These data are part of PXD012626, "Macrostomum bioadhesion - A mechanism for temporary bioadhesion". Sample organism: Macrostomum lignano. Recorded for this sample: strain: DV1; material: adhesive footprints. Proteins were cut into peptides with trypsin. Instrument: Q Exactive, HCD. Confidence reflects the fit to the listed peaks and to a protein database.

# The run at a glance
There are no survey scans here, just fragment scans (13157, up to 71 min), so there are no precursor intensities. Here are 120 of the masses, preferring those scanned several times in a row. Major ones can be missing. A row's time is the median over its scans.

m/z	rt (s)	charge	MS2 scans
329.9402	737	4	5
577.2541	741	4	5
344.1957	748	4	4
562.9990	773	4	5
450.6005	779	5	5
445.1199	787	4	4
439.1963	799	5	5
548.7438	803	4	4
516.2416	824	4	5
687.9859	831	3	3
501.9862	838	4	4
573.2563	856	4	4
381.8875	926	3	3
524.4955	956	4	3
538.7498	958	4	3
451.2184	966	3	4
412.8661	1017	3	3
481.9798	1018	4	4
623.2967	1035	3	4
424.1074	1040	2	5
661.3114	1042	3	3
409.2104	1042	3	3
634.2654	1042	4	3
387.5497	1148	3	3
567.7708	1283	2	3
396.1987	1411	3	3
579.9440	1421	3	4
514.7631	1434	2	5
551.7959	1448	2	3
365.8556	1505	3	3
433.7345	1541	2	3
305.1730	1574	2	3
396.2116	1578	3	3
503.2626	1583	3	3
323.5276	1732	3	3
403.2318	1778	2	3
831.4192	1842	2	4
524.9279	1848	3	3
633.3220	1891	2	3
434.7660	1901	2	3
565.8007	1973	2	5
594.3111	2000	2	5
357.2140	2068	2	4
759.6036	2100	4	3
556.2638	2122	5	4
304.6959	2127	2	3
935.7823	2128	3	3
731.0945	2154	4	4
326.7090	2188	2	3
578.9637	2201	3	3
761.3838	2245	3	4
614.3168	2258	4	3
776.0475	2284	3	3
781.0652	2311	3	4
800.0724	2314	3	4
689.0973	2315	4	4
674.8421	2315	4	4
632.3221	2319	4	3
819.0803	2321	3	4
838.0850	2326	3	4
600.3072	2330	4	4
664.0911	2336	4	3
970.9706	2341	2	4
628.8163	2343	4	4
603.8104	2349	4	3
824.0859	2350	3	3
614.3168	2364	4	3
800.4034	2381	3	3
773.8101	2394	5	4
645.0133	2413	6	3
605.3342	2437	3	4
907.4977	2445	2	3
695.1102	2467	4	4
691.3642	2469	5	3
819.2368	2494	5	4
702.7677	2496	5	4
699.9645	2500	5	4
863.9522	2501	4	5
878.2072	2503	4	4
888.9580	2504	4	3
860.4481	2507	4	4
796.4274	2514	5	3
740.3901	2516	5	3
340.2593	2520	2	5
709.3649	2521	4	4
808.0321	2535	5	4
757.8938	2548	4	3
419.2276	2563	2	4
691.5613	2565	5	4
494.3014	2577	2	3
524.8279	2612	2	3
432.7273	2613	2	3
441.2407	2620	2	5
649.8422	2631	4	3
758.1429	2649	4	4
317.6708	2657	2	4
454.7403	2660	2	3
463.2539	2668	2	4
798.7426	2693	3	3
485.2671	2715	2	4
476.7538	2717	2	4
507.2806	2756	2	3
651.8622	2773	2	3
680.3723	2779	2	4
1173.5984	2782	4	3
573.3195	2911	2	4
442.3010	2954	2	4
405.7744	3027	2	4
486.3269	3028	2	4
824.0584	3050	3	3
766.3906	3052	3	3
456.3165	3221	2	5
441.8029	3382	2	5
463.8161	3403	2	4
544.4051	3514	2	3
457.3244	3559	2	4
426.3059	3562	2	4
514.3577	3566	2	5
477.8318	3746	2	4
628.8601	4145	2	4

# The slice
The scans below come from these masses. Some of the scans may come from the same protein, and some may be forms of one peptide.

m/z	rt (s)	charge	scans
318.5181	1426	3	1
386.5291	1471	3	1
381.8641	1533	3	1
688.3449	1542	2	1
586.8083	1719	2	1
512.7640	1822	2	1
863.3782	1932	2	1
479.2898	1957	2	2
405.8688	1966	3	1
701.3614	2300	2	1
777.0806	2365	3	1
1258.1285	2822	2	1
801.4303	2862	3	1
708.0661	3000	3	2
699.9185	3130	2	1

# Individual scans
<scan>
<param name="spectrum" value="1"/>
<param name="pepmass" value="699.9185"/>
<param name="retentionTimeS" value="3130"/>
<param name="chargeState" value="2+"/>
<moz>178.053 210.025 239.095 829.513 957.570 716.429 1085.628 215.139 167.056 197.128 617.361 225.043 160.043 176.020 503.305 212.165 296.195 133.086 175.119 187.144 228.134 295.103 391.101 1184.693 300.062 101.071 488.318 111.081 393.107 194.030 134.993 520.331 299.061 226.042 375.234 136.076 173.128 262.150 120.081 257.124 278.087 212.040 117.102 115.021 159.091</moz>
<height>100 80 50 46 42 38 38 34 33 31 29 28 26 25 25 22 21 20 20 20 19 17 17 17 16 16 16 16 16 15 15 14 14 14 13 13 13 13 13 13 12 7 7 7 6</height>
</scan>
Proposed peptides:
#1 ITVQQLVEILSR (prob. 99%)
From: NmrA-like family domain-containing protein 1 (BOX15_Mlig027622g3, A0A267GDD6)
Interpreted peaks: 101.07 = imm Q | 175.12 = y(1) | 187.14 = a(2) | 197.13 = b(2)-H2O | 215.14 = b(2) | 262.15 = y(2) | 296.20 = b(3)-H2O | 375.23 = y(3) | 488.32 = y(4) | 617.36 = y(5) | 716.43 = y(6) | 829.51 = y(7) | 957.57 = y(8) | 1085.63 = y(9) | 1184.69 = y(10)

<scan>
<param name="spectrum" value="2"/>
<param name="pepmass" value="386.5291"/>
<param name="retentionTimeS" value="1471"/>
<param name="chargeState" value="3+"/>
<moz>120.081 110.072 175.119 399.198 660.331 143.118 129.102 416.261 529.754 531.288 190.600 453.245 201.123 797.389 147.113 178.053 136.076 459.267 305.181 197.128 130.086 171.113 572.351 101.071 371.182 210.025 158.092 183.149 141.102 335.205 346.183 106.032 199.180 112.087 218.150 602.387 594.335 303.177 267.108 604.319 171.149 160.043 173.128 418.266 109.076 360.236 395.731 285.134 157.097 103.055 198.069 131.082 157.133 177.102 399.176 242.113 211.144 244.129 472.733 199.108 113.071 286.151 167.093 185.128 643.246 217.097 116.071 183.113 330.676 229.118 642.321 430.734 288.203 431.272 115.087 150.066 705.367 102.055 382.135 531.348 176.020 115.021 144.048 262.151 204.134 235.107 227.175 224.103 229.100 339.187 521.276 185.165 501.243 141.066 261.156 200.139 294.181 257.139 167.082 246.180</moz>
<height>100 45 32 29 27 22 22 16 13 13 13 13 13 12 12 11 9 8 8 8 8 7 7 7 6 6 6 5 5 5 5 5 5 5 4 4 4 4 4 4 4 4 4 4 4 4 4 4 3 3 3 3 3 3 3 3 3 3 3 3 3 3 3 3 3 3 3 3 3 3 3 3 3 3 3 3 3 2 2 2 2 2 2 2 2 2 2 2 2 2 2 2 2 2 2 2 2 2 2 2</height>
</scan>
Proposed peptides:
#1 VGGFHEDLQR (prob. 99%)
From: a variant or close relative of CN hydrolase domain-containing protein (A0A1I8IRY5)
Interpreted peaks: 101.07 = imm Q | 102.06 = imm E | 110.07 = imm H | 112.09 = imm R-NH3 | 120.08 = imm F | 129.10 = a(2) | 157.10 = b(2) | 158.09 = y(1)-NH3 | 175.12 = y(1) | 201.12 = int DL-CO | 229.12 = int DL | 257.14 = y(4)-H2O(2+) | 267.11 = int HE | 285.13 = int FH | 286.15 = y(2)-NH3 | 303.18 = y(2) | 382.14 = int HED | 399.18 = int GGFH | 399.20 = y(6)(2+) | 416.26 = y(3) | 472.73 = y(7)(2+) | 501.24 = y(8)(2+) | 529.75 = y(9)(2+) | 531.29 = y(4) | 642.32 = y(5)-H2O | 660.33 = y(5) | 797.39 = y(6)

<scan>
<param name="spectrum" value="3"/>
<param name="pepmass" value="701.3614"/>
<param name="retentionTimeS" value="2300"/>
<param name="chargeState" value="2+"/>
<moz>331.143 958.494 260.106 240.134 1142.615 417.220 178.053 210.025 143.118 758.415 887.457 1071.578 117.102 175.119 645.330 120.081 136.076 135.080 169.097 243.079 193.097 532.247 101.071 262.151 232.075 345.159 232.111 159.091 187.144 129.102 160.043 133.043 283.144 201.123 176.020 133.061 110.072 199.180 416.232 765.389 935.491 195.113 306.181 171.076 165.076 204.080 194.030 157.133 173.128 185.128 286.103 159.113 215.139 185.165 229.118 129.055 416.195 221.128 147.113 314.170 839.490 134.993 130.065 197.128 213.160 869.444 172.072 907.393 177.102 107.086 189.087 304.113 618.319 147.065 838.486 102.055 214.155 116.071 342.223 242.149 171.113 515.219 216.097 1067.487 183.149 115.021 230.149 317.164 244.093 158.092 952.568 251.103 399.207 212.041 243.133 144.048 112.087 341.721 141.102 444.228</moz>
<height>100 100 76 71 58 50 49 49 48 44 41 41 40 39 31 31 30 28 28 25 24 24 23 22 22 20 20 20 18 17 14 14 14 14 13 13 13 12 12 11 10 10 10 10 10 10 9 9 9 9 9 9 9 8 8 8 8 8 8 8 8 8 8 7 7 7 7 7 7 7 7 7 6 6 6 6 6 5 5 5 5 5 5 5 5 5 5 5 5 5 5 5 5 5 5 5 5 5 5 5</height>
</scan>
Proposed peptides:
#1 VC(cam)AIAEIIDQNR (prob. 99%)
From: Large ribosomal subunit protein eL14 (A0A1I8HNV9)
Interpreted peaks: 101.07 = imm Q | 102.06 = imm E | 112.09 = imm R-NH3 | 133.04 = imm C(cam) | 158.09 = y(1)-NH3 | 175.12 = y(1) | 232.11 = a(2) | 260.11 = b(2) | 314.17 = int IAE | 331.14 = b(3) | 345.16 = int C(cam)AI | 399.21 = y(3)-H2O | 416.20 = int C(cam)AIA | 416.23 = a(4) | 417.22 = y(3) | 444.23 = b(4) | 515.22 = y(4)-NH3 | 532.25 = y(4) | 645.33 = y(5) | 758.42 = y(6) | 869.44 = y(7)-H2O | 887.46 = y(7) | 958.49 = y(8) | 1071.58 = y(9) | 1142.62 = y(10)

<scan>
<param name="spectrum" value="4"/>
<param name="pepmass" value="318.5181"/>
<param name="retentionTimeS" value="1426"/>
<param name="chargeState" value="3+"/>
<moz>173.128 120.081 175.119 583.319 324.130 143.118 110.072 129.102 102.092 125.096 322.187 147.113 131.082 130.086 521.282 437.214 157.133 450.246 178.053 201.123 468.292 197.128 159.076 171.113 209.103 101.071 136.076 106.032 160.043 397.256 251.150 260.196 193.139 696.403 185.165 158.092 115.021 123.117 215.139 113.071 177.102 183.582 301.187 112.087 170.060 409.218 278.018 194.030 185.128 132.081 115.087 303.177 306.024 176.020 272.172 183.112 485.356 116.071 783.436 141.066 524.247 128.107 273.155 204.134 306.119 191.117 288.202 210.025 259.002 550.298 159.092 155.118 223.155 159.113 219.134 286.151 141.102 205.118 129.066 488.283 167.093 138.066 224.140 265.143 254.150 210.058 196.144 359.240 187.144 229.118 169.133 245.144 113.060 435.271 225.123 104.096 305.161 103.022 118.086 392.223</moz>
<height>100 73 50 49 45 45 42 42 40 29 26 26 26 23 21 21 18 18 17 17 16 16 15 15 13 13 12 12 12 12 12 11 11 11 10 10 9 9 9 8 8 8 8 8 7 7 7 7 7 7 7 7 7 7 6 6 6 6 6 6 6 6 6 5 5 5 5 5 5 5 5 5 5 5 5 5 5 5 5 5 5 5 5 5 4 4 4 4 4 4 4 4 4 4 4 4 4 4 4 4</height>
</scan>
Proposed peptides:
#1 VASLDAHLK (prob. 99%)
From: a variant or close relative of C2H2-type domain-containing protein (BOX15_Mlig024840g1, A0A267GWZ9)
Interpreted peaks: 110.07 = imm H | 129.10 = y(1)-H2O | 130.09 = y(1)-NH3 | 143.12 = a(2) | 147.11 = y(1) | 171.11 = b(2) | 260.20 = y(2) | 322.19 = int AHL | 324.13 = int DAH | 392.22 = y(7)(2+) | 397.26 = y(3) | 437.21 = int LDAH | 468.29 = y(4) | 583.32 = y(5) | 696.40 = y(6) | 783.44 = y(7)

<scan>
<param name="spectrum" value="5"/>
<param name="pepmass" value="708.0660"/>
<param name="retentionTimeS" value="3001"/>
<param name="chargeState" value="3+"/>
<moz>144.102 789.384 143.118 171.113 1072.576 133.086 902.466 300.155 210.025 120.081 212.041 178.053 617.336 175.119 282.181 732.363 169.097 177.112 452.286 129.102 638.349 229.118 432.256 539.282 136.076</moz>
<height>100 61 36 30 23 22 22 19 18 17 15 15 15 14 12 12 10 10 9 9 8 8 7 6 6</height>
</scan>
Proposed peptides:
#1 AVEVGTVPALIGLLGDNASAVR (prob. 90%)
From: Condensin complex subunit 1 C-terminal domain-containing protein (BOX15_Mlig006473g1, A0A267ETD1)
Interpreted peaks: 143.12 = a(2) | 169.10 = int PA | 171.11 = b(2) | 175.12 = y(1) | 229.12 = int VE | 282.18 = int PAL | 300.16 = b(3) | 432.26 = y(4) | 452.29 = int PALIG | 539.28 = b(6)-H2O | 617.34 = y(6) | 638.35 = b(7)-H2O | 732.36 = y(7) | 789.38 = y(8) | 902.47 = y(9) | 1072.58 = y(11)

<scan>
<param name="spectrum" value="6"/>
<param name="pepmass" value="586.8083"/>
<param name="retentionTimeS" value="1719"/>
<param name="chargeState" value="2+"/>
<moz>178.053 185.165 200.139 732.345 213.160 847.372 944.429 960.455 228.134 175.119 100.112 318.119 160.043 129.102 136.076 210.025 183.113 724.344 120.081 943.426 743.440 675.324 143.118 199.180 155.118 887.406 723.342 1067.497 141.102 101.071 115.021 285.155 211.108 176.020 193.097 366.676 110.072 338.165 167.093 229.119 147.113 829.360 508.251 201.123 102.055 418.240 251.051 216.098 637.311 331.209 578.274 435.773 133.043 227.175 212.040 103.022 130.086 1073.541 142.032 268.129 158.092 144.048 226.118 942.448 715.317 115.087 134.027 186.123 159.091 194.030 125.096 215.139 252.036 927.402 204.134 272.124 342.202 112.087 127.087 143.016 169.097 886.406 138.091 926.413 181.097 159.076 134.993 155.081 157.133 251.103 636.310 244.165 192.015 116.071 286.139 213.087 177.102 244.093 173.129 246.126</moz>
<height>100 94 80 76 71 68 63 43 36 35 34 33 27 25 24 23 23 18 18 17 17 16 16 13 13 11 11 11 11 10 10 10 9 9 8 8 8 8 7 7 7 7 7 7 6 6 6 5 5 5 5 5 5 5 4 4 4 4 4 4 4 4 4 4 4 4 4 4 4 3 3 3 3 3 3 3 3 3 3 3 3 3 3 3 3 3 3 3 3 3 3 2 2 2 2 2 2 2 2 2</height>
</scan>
Proposed peptides:
#1 VLIDGPC(cam)SGVR (prob. 99%)
From: Large ribosomal subunit protein eL14 (A0A1I8HNV9)
Interpreted peaks: 112.09 = imm R-NH3 | 133.04 = imm C(cam) | 158.09 = y(1)-NH3 | 175.12 = y(1) | 185.17 = a(2) | 213.16 = b(2) | 286.14 = int IDG | 331.21 = y(3) | 338.17 = y(6)(2+) | 342.20 = int LID | 366.68 = y(7)(2+) | 418.24 = y(4) | 578.27 = y(5) | 675.32 = y(6) | 715.32 = y(7)-NH3 | 732.35 = y(7) | 829.36 = y(8)-H2O | 847.37 = y(8) | 942.45 = y(9)-H2O | 943.43 = y(9)-NH3 | 960.46 = y(9) | 1073.54 = y(10)
Probable co-eluting peptide: NLGYSQGFER (2+), giving 228.13 = b(2) | 285.16 = b(3) | 508.25 = y(4) | 636.31 = y(5) | 723.34 = y(6) | 886.41 = y(7)

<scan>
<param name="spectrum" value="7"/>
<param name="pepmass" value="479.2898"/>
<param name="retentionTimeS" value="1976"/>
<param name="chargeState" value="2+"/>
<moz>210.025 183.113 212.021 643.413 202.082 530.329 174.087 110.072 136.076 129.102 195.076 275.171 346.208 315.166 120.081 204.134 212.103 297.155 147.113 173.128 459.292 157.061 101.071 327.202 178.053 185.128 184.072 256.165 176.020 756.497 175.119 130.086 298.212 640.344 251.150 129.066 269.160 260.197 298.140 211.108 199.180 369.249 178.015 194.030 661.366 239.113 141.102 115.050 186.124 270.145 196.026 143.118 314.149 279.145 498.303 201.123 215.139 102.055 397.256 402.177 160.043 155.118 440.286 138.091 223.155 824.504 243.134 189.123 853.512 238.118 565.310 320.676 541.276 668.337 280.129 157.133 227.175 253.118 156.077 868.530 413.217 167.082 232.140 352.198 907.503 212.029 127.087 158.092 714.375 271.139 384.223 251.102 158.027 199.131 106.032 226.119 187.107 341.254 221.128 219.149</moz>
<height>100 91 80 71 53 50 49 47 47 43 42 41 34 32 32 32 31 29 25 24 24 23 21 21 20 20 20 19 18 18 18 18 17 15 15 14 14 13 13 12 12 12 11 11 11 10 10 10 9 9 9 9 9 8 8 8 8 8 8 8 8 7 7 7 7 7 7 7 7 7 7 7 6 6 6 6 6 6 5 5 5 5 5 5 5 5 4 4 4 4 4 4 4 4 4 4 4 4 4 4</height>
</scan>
Proposed peptides:
#1 NSIIALAAGK (prob. 99%)
From: Large ribosomal subunit protein eL14 (A0A1I8HNV9)
Interpreted peaks: 129.10 = y(1)-H2O | 130.09 = y(1)-NH3 | 147.11 = y(1) | 174.09 = a(2) | 184.07 = b(2)-H2O | 186.12 = y(2)-H2O | 187.11 = y(2)-NH3 | 202.08 = b(2) | 204.13 = y(2) | 256.17 = int ALA | 275.17 = y(3) | 297.16 = b(3)-H2O | 298.14 = b(3)-NH3 | 298.21 = int IIA | 315.17 = b(3) | 327.20 = int ALAA | 346.21 = y(4) | 369.25 = int IALA | 459.29 = y(5) | 530.33 = y(6) | 643.41 = y(7) | 756.50 = y(8)

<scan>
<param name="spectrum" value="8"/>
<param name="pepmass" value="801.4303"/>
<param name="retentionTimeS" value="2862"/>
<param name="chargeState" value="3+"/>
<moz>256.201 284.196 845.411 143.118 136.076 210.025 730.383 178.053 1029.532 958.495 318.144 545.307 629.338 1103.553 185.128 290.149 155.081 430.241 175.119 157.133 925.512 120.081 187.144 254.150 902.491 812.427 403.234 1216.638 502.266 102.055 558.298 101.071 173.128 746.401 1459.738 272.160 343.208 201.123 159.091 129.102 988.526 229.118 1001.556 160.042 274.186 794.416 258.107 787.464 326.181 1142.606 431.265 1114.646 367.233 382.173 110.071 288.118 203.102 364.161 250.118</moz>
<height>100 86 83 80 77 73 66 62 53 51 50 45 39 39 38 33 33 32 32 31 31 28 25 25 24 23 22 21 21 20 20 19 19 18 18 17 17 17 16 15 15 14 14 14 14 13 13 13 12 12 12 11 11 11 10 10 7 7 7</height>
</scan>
Proposed peptides: no confident match

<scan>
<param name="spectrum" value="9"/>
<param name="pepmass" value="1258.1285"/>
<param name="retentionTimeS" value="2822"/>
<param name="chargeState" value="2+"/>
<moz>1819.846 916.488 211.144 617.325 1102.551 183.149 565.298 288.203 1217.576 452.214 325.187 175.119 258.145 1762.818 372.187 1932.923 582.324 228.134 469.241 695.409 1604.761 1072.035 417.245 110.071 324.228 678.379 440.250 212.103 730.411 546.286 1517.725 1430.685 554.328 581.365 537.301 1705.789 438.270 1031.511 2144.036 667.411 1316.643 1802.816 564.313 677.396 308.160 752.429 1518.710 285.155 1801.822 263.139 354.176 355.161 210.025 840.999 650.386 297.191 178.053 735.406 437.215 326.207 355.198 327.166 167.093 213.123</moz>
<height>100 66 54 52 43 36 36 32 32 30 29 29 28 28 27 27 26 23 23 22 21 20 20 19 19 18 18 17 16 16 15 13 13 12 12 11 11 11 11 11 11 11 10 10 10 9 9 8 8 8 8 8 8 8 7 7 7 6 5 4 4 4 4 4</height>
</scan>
Proposed peptides: no confident match

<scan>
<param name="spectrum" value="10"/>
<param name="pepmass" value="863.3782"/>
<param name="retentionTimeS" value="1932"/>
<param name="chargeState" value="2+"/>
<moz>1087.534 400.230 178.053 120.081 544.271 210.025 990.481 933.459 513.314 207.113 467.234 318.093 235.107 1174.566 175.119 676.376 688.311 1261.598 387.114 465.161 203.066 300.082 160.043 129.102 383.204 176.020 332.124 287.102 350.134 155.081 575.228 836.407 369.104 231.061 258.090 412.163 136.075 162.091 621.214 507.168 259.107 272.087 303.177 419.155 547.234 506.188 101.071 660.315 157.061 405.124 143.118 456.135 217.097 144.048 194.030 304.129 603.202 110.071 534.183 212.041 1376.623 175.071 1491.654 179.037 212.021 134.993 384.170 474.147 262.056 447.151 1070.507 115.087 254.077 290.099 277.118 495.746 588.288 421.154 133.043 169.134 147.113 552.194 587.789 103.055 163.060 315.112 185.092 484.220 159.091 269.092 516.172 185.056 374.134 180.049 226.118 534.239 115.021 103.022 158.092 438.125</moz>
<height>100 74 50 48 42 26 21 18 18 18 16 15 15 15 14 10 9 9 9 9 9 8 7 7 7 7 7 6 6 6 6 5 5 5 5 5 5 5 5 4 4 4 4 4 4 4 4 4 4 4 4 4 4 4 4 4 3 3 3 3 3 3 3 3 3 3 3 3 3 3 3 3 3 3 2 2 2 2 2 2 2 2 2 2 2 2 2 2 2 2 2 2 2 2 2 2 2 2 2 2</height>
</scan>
Proposed peptides:
#1 FSDDSSPGPC(cam)YLPGAR (prob. 99%)
From: CN hydrolase domain-containing protein (A0A1I8IRY5)
Interpreted peaks: 120.08 = imm F | 133.04 = imm C(cam) | 136.08 = imm Y | 155.08 = int PG | 157.06 = int SS-H2O | 158.09 = y(1)-NH3 | 175.07 = int SS | 175.12 = y(1) | 185.06 = int SD-H2O | 185.09 = int SP | 203.07 = int SD | 207.11 = a(2) | 217.10 = b(2)-H2O | 226.12 = int PGA | 231.06 = int DD | 235.11 = b(2) | 258.09 = int PC(cam) | 272.09 = int DSS-H2O | 290.10 = int DSS | 300.08 = int SDD-H2O | 303.18 = y(3) | 315.11 = int GPC(cam) | 318.09 = int SDD | 332.12 = b(3)-H2O | 350.13 = b(3) | 383.20 = y(4)-NH3 | 400.23 = y(4) | 405.12 = int SDDS | 412.16 = int PGPC(cam) | 421.15 = int PC(cam)Y | 447.15 = b(4)-H2O | 465.16 = b(4) | 467.23 = y(8)(2+) | 495.75 = y(9)(2+) | 513.31 = y(5) | 534.18 = b(5)-H2O | 534.24 = int PC(cam)YL | 544.27 = y(10)(2+) | 552.19 = b(5) | 575.23 = int PGPC(cam)Y | 587.79 = y(11)(2+) | 588.29 = y(11)(2+) M+1 | 621.21 = b(6)-H2O | 676.38 = y(6) | 688.31 = int PGPC(cam)YL | 836.41 = y(7) | 933.46 = y(8) | 990.48 = y(9) | 1070.51 = y(10)-NH3 | 1087.53 = y(10) | 1174.57 = y(11) | 1261.60 = y(12) | 1376.62 = y(13) | 1491.65 = y(14)

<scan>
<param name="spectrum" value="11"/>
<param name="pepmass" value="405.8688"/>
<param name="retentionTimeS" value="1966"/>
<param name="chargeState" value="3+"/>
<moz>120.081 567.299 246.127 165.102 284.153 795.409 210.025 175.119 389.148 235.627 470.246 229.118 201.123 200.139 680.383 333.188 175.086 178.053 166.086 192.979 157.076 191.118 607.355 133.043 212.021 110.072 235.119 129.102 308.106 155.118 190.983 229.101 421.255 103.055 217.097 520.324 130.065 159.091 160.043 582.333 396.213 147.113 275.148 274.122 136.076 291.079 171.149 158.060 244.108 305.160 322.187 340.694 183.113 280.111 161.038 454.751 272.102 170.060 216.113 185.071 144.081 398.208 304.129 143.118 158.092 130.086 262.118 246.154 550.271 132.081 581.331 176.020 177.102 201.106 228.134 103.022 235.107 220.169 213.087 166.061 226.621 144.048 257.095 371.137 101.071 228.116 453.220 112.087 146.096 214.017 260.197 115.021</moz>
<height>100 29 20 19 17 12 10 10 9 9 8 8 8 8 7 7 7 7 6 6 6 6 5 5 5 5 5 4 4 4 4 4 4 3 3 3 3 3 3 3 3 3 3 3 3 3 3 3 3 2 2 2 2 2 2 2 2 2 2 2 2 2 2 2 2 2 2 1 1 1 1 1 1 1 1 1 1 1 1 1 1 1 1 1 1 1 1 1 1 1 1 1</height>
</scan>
Proposed peptides:
#1 FC(cam)IDLPHSAR (prob. 99%)
From: Large ribosomal subunit protein eL14 (A0A1I8HNV9)
Interpreted peaks: 110.07 = imm H | 112.09 = imm R-NH3 | 120.08 = imm F | 133.04 = imm C(cam) | 158.09 = y(1)-NH3 | 175.12 = y(1) | 201.12 = int ID-CO | 226.62 = y(4)-H2O(2+) | 229.12 = int ID | 235.12 = int PH | 235.63 = y(4)(2+) | 246.13 = int C(cam)I-CO | 246.15 = y(2) | 274.12 = int C(cam)I | 275.15 = y(5)-H2O(2+) | 280.11 = a(2) | 284.15 = y(5)(2+) | 308.11 = b(2) | 333.19 = y(3) | 340.69 = y(6)(2+) | 389.15 = int C(cam)ID | 398.21 = y(7)(2+) | 453.22 = y(4)-NH3 | 454.75 = y(8)(2+) | 470.25 = y(4) | 550.27 = y(5)-NH3 | 567.30 = y(5) | 680.38 = y(6) | 795.41 = y(7)

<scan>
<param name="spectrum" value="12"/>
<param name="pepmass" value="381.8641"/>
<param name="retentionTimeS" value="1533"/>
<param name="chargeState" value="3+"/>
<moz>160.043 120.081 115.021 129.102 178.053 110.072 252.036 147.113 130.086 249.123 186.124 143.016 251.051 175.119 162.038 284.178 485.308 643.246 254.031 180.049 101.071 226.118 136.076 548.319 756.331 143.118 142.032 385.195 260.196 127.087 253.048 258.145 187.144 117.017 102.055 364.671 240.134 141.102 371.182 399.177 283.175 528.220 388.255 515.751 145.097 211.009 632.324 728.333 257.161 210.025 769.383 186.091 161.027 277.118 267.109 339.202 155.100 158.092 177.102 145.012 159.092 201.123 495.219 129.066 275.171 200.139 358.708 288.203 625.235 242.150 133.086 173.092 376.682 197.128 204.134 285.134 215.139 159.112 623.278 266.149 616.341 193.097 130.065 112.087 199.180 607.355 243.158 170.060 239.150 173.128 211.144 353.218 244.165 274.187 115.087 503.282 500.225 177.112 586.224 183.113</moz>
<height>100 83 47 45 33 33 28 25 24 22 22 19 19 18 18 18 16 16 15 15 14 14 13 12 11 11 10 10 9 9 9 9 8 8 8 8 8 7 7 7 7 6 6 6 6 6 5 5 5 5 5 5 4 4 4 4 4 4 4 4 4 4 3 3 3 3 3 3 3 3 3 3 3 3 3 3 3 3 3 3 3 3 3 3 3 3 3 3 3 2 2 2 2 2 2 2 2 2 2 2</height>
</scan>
Proposed peptides:
#1 IGGFHEDLQK (prob. 99%)
From: CN hydrolase domain-containing protein (A0A1I8IRY5)
Interpreted peaks: 101.07 = imm Q | 102.06 = imm E | 110.07 = imm H | 120.08 = imm F | 129.10 = y(1)-H2O | 130.09 = y(1)-NH3 | 143.12 = a(2) | 147.11 = y(1) | 200.14 = a(3) | 257.16 = y(2)-H2O | 258.15 = y(2)-NH3 | 275.17 = y(2) | 376.68 = y(6)-NH3(2+) | 385.20 = y(6)(2+) | 388.26 = y(3) | 399.18 = int GGFH | 495.22 = int HEDL | 503.28 = y(4) | 515.75 = y(9)(2+) | 632.32 = y(5) | 728.33 = a(7) | 756.33 = b(7) | 769.38 = y(6)

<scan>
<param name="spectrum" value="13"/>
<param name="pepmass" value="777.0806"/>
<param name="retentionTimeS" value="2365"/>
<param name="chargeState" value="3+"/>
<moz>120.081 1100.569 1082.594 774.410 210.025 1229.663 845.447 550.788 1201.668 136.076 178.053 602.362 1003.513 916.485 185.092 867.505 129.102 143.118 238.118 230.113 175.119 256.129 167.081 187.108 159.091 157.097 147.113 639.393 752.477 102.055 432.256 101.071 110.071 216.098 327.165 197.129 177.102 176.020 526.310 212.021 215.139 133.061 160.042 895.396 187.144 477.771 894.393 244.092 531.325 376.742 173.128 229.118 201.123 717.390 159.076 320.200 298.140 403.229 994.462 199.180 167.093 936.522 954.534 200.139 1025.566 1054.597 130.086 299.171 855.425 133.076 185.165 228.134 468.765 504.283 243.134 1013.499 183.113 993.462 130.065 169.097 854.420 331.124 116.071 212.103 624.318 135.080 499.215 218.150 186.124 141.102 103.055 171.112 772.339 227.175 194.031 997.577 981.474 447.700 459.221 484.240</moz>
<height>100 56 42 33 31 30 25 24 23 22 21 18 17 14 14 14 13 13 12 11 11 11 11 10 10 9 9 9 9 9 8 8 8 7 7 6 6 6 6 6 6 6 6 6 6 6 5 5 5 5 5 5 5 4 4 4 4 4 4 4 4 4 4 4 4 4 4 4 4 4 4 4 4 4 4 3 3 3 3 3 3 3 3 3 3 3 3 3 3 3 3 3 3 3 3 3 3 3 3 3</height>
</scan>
Proposed peptides:
#1 RLQQLLDSAGFPSAAGDAVSVAR (prob. 99%)
From: Uncharacterized protein (BOX15_Mlig014337g4, A0A267FLD3)
Interpreted peaks: 101.07 = imm Q | 120.08 = imm F | 143.12 = int AV-CO | 157.10 = int PS-CO | 159.08 = int SA | 167.08 = int PS-H2O | 169.10 = int VS-H2O | 171.11 = int AV | 175.12 = y(1) | 185.09 = int PS | 187.11 = int VS | 199.18 = int LL-CO | 201.12 = int LD-CO | 212.10 = int SAA-H2O | 216.10 = int SAG | 227.18 = int LL | 229.12 = int LD | 230.11 = int SAA | 238.12 = int PSA-H2O | 244.09 = int AGD | 256.13 = int PSA | 320.20 = b(5)(2+) | 327.17 = int PSAA | 331.12 = int DSAG | 376.74 = b(6)(2+) | 432.26 = y(4) | 468.77 = b(8)-H2O(2+) | 477.77 = b(8)(2+) | 499.22 = int PSAAGD | 504.28 = b(9)-H2O(2+) | 526.31 = b(4) | 531.33 = y(5) | 550.79 = y(12)(2+) | 602.36 = y(6) | 624.32 = y(13)(2+) | 639.39 = b(5) | 717.39 = y(7) | 752.48 = b(6) | 774.41 = y(8) | 845.45 = y(9) | 855.43 = b(17)-H2O(2+) | 867.51 = b(7) | 916.49 = y(10) | 936.52 = b(8)-H2O | 954.53 = b(8) | 997.58 = a(9) | 1003.51 = y(11) | 1025.57 = b(9) | 1054.60 = a(10) | 1082.59 = b(10) | 1100.57 = y(12) | 1201.67 = a(11) | 1229.66 = b(11)

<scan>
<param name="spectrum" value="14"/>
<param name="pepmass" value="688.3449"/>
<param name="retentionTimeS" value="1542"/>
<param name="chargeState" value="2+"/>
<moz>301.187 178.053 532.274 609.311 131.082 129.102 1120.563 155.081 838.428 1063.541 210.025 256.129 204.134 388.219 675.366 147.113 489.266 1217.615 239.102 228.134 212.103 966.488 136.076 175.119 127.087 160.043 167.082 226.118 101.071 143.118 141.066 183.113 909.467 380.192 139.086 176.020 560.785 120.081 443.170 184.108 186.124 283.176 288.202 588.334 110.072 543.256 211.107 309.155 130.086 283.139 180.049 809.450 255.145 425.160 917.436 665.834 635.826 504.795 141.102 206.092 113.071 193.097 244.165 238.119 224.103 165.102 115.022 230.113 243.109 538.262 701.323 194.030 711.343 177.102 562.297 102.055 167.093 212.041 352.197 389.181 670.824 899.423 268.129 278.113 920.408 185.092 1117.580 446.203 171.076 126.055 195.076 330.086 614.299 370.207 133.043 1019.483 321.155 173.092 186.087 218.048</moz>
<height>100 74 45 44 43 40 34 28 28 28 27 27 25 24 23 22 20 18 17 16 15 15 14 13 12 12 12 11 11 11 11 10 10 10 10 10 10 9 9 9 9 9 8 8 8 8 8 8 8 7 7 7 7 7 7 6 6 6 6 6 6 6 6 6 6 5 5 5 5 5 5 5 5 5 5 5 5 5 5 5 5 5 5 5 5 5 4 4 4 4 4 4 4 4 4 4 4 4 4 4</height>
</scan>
Proposed peptides:
#1 (cam)-TPGPGAYSVTSPGK (prob. 70%)
#2 something else (prob. 30%)
From: CN hydrolase domain-containing protein (A0A1I8IRY5), if the peptide is right
Interpreted peaks: 127.09 = int PG-CO | 129.10 = y(1)-H2O | 130.09 = y(1)-NH3 | 131.08 = a(1) | 136.08 = imm Y | 147.11 = y(1) | 155.08 = int PG | 167.08 = int SP-H2O | 185.09 = int SP | 186.12 = y(2)-H2O | 204.13 = y(2) | 212.10 = int GPG | 226.12 = int PGA | 228.13 = a(2) | 238.12 = b(2)-H2O | 256.13 = b(2) | 283.14 = int GPGA | 283.18 = y(3)-H2O | 301.19 = y(3) | 309.16 = int PGPG | 370.21 = y(4)-H2O | 380.19 = int PGPGA | 388.22 = y(4) | 389.18 = int PGAY | 489.27 = y(5) | 532.27 = y(11)(2+) | 538.26 = b(6) | 543.26 = int PGPGAY | 560.79 = y(12)(2+) | 588.33 = y(6) | 609.31 = y(13)(2+) | 675.37 = y(7) | 701.32 = b(7) | 838.43 = y(8) | 909.47 = y(9) | 966.49 = y(10) | 1063.54 = y(11) | 1120.56 = y(12) | 1217.62 = y(13)

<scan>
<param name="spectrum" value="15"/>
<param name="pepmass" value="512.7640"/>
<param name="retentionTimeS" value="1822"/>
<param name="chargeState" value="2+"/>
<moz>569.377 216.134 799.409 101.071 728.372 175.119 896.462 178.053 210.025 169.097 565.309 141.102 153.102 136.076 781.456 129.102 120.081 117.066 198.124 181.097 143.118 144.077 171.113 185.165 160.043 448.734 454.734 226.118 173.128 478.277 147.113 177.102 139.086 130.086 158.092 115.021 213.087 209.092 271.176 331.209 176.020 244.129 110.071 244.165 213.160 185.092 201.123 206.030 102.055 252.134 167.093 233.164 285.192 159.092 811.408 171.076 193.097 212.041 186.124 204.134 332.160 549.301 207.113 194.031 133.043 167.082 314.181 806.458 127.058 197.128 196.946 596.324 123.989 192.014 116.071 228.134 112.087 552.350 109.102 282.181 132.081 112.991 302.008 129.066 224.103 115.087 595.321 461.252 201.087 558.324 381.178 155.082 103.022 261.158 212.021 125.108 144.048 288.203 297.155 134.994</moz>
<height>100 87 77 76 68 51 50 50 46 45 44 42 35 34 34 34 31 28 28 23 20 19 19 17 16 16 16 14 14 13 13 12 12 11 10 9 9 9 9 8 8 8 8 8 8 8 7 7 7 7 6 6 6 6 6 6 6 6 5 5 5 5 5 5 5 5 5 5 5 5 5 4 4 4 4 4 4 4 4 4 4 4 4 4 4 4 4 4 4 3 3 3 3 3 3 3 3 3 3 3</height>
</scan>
Proposed peptides:
#1 (cam)-APAYSFGVR (prob. 85%)
#2 something else (prob. 15%)
From: CN hydrolase domain-containing protein (A0A1I8IRY5)
Interpreted peaks: 101.07 = a(1) | 112.09 = imm R-NH3 | 120.08 = imm F | 129.07 = b(1) | 136.08 = imm Y | 158.09 = y(1)-NH3 | 175.12 = y(1) | 198.12 = a(2) | 226.12 = b(2) | 297.16 = b(3) | 314.18 = y(3)-NH3 | 331.21 = y(3) | 332.16 = int PAY | 448.73 = y(8)(2+) | 461.25 = y(4)-NH3 | 478.28 = y(4) | 565.31 = y(5) | 728.37 = y(6) | 799.41 = y(7) | 896.46 = y(8)

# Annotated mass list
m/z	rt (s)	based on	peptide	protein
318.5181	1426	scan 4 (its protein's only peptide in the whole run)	VASLDAHLK	a variant or close relative of C2H2-type domain-containing protein (A0A267GWZ9) (rests on one peptide)
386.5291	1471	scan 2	VGGFHEDLQR	a variant or close relative of CN hydrolase domain-containing protein (A0A1I8IRY5)
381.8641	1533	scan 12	IGGFHEDLQK	CN hydrolase domain-containing protein (A0A1I8IRY5)
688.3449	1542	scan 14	(cam)-TPGPGAYSVTSPGK (uncertain)	CN hydrolase domain-containing protein (A0A1I8IRY5), if the peptide is right
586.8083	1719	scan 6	VLIDGPC(cam)SGVR	Large ribosomal subunit protein eL14 (A0A1I8HNV9)
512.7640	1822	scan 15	(cam)-APAYSFGVR	CN hydrolase domain-containing protein (A0A1I8IRY5)
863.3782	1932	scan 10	FSDDSSPGPC(cam)YLPGAR	CN hydrolase domain-containing protein (A0A1I8IRY5)
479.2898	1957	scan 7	NSIIALAAGK	Large ribosomal subunit protein eL14 (A0A1I8HNV9)
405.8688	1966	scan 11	FC(cam)IDLPHSAR	Large ribosomal subunit protein eL14 (A0A1I8HNV9)
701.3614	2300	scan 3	VC(cam)AIAEIIDQNR	Large ribosomal subunit protein eL14 (A0A1I8HNV9)
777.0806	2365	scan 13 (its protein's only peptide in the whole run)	RLQQLLDSAGFPSAAGDAVSVAR	Uncharacterized protein (A0A267FLD3) (rests on one peptide)
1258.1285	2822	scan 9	unknown	-
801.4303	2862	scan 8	unknown	-
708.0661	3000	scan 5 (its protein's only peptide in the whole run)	AVEVGTVPALIGLLGDNASAVR	Condensin complex subunit 1 C-terminal domain-containing protein (A0A267ETD1) (rests on one peptide)
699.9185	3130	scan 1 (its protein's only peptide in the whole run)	ITVQQLVEILSR	NmrA-like family domain-containing protein 1 (A0A267GDD6) (rests on one peptide)

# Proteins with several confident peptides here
- Scans 2, 10, 12 and 15: 4 peptides of CN hydrolase domain-containing protein (A0A1I8IRY5) or of its close relatives. Scan 14 may belong here too.
- Scans 3, 6, 7 and 11: 4 peptides of Large ribosomal subunit protein eL14 (A0A1I8HNV9). These scans cover residues 25-47, 61-70 and 121-130 of its 1140 residues.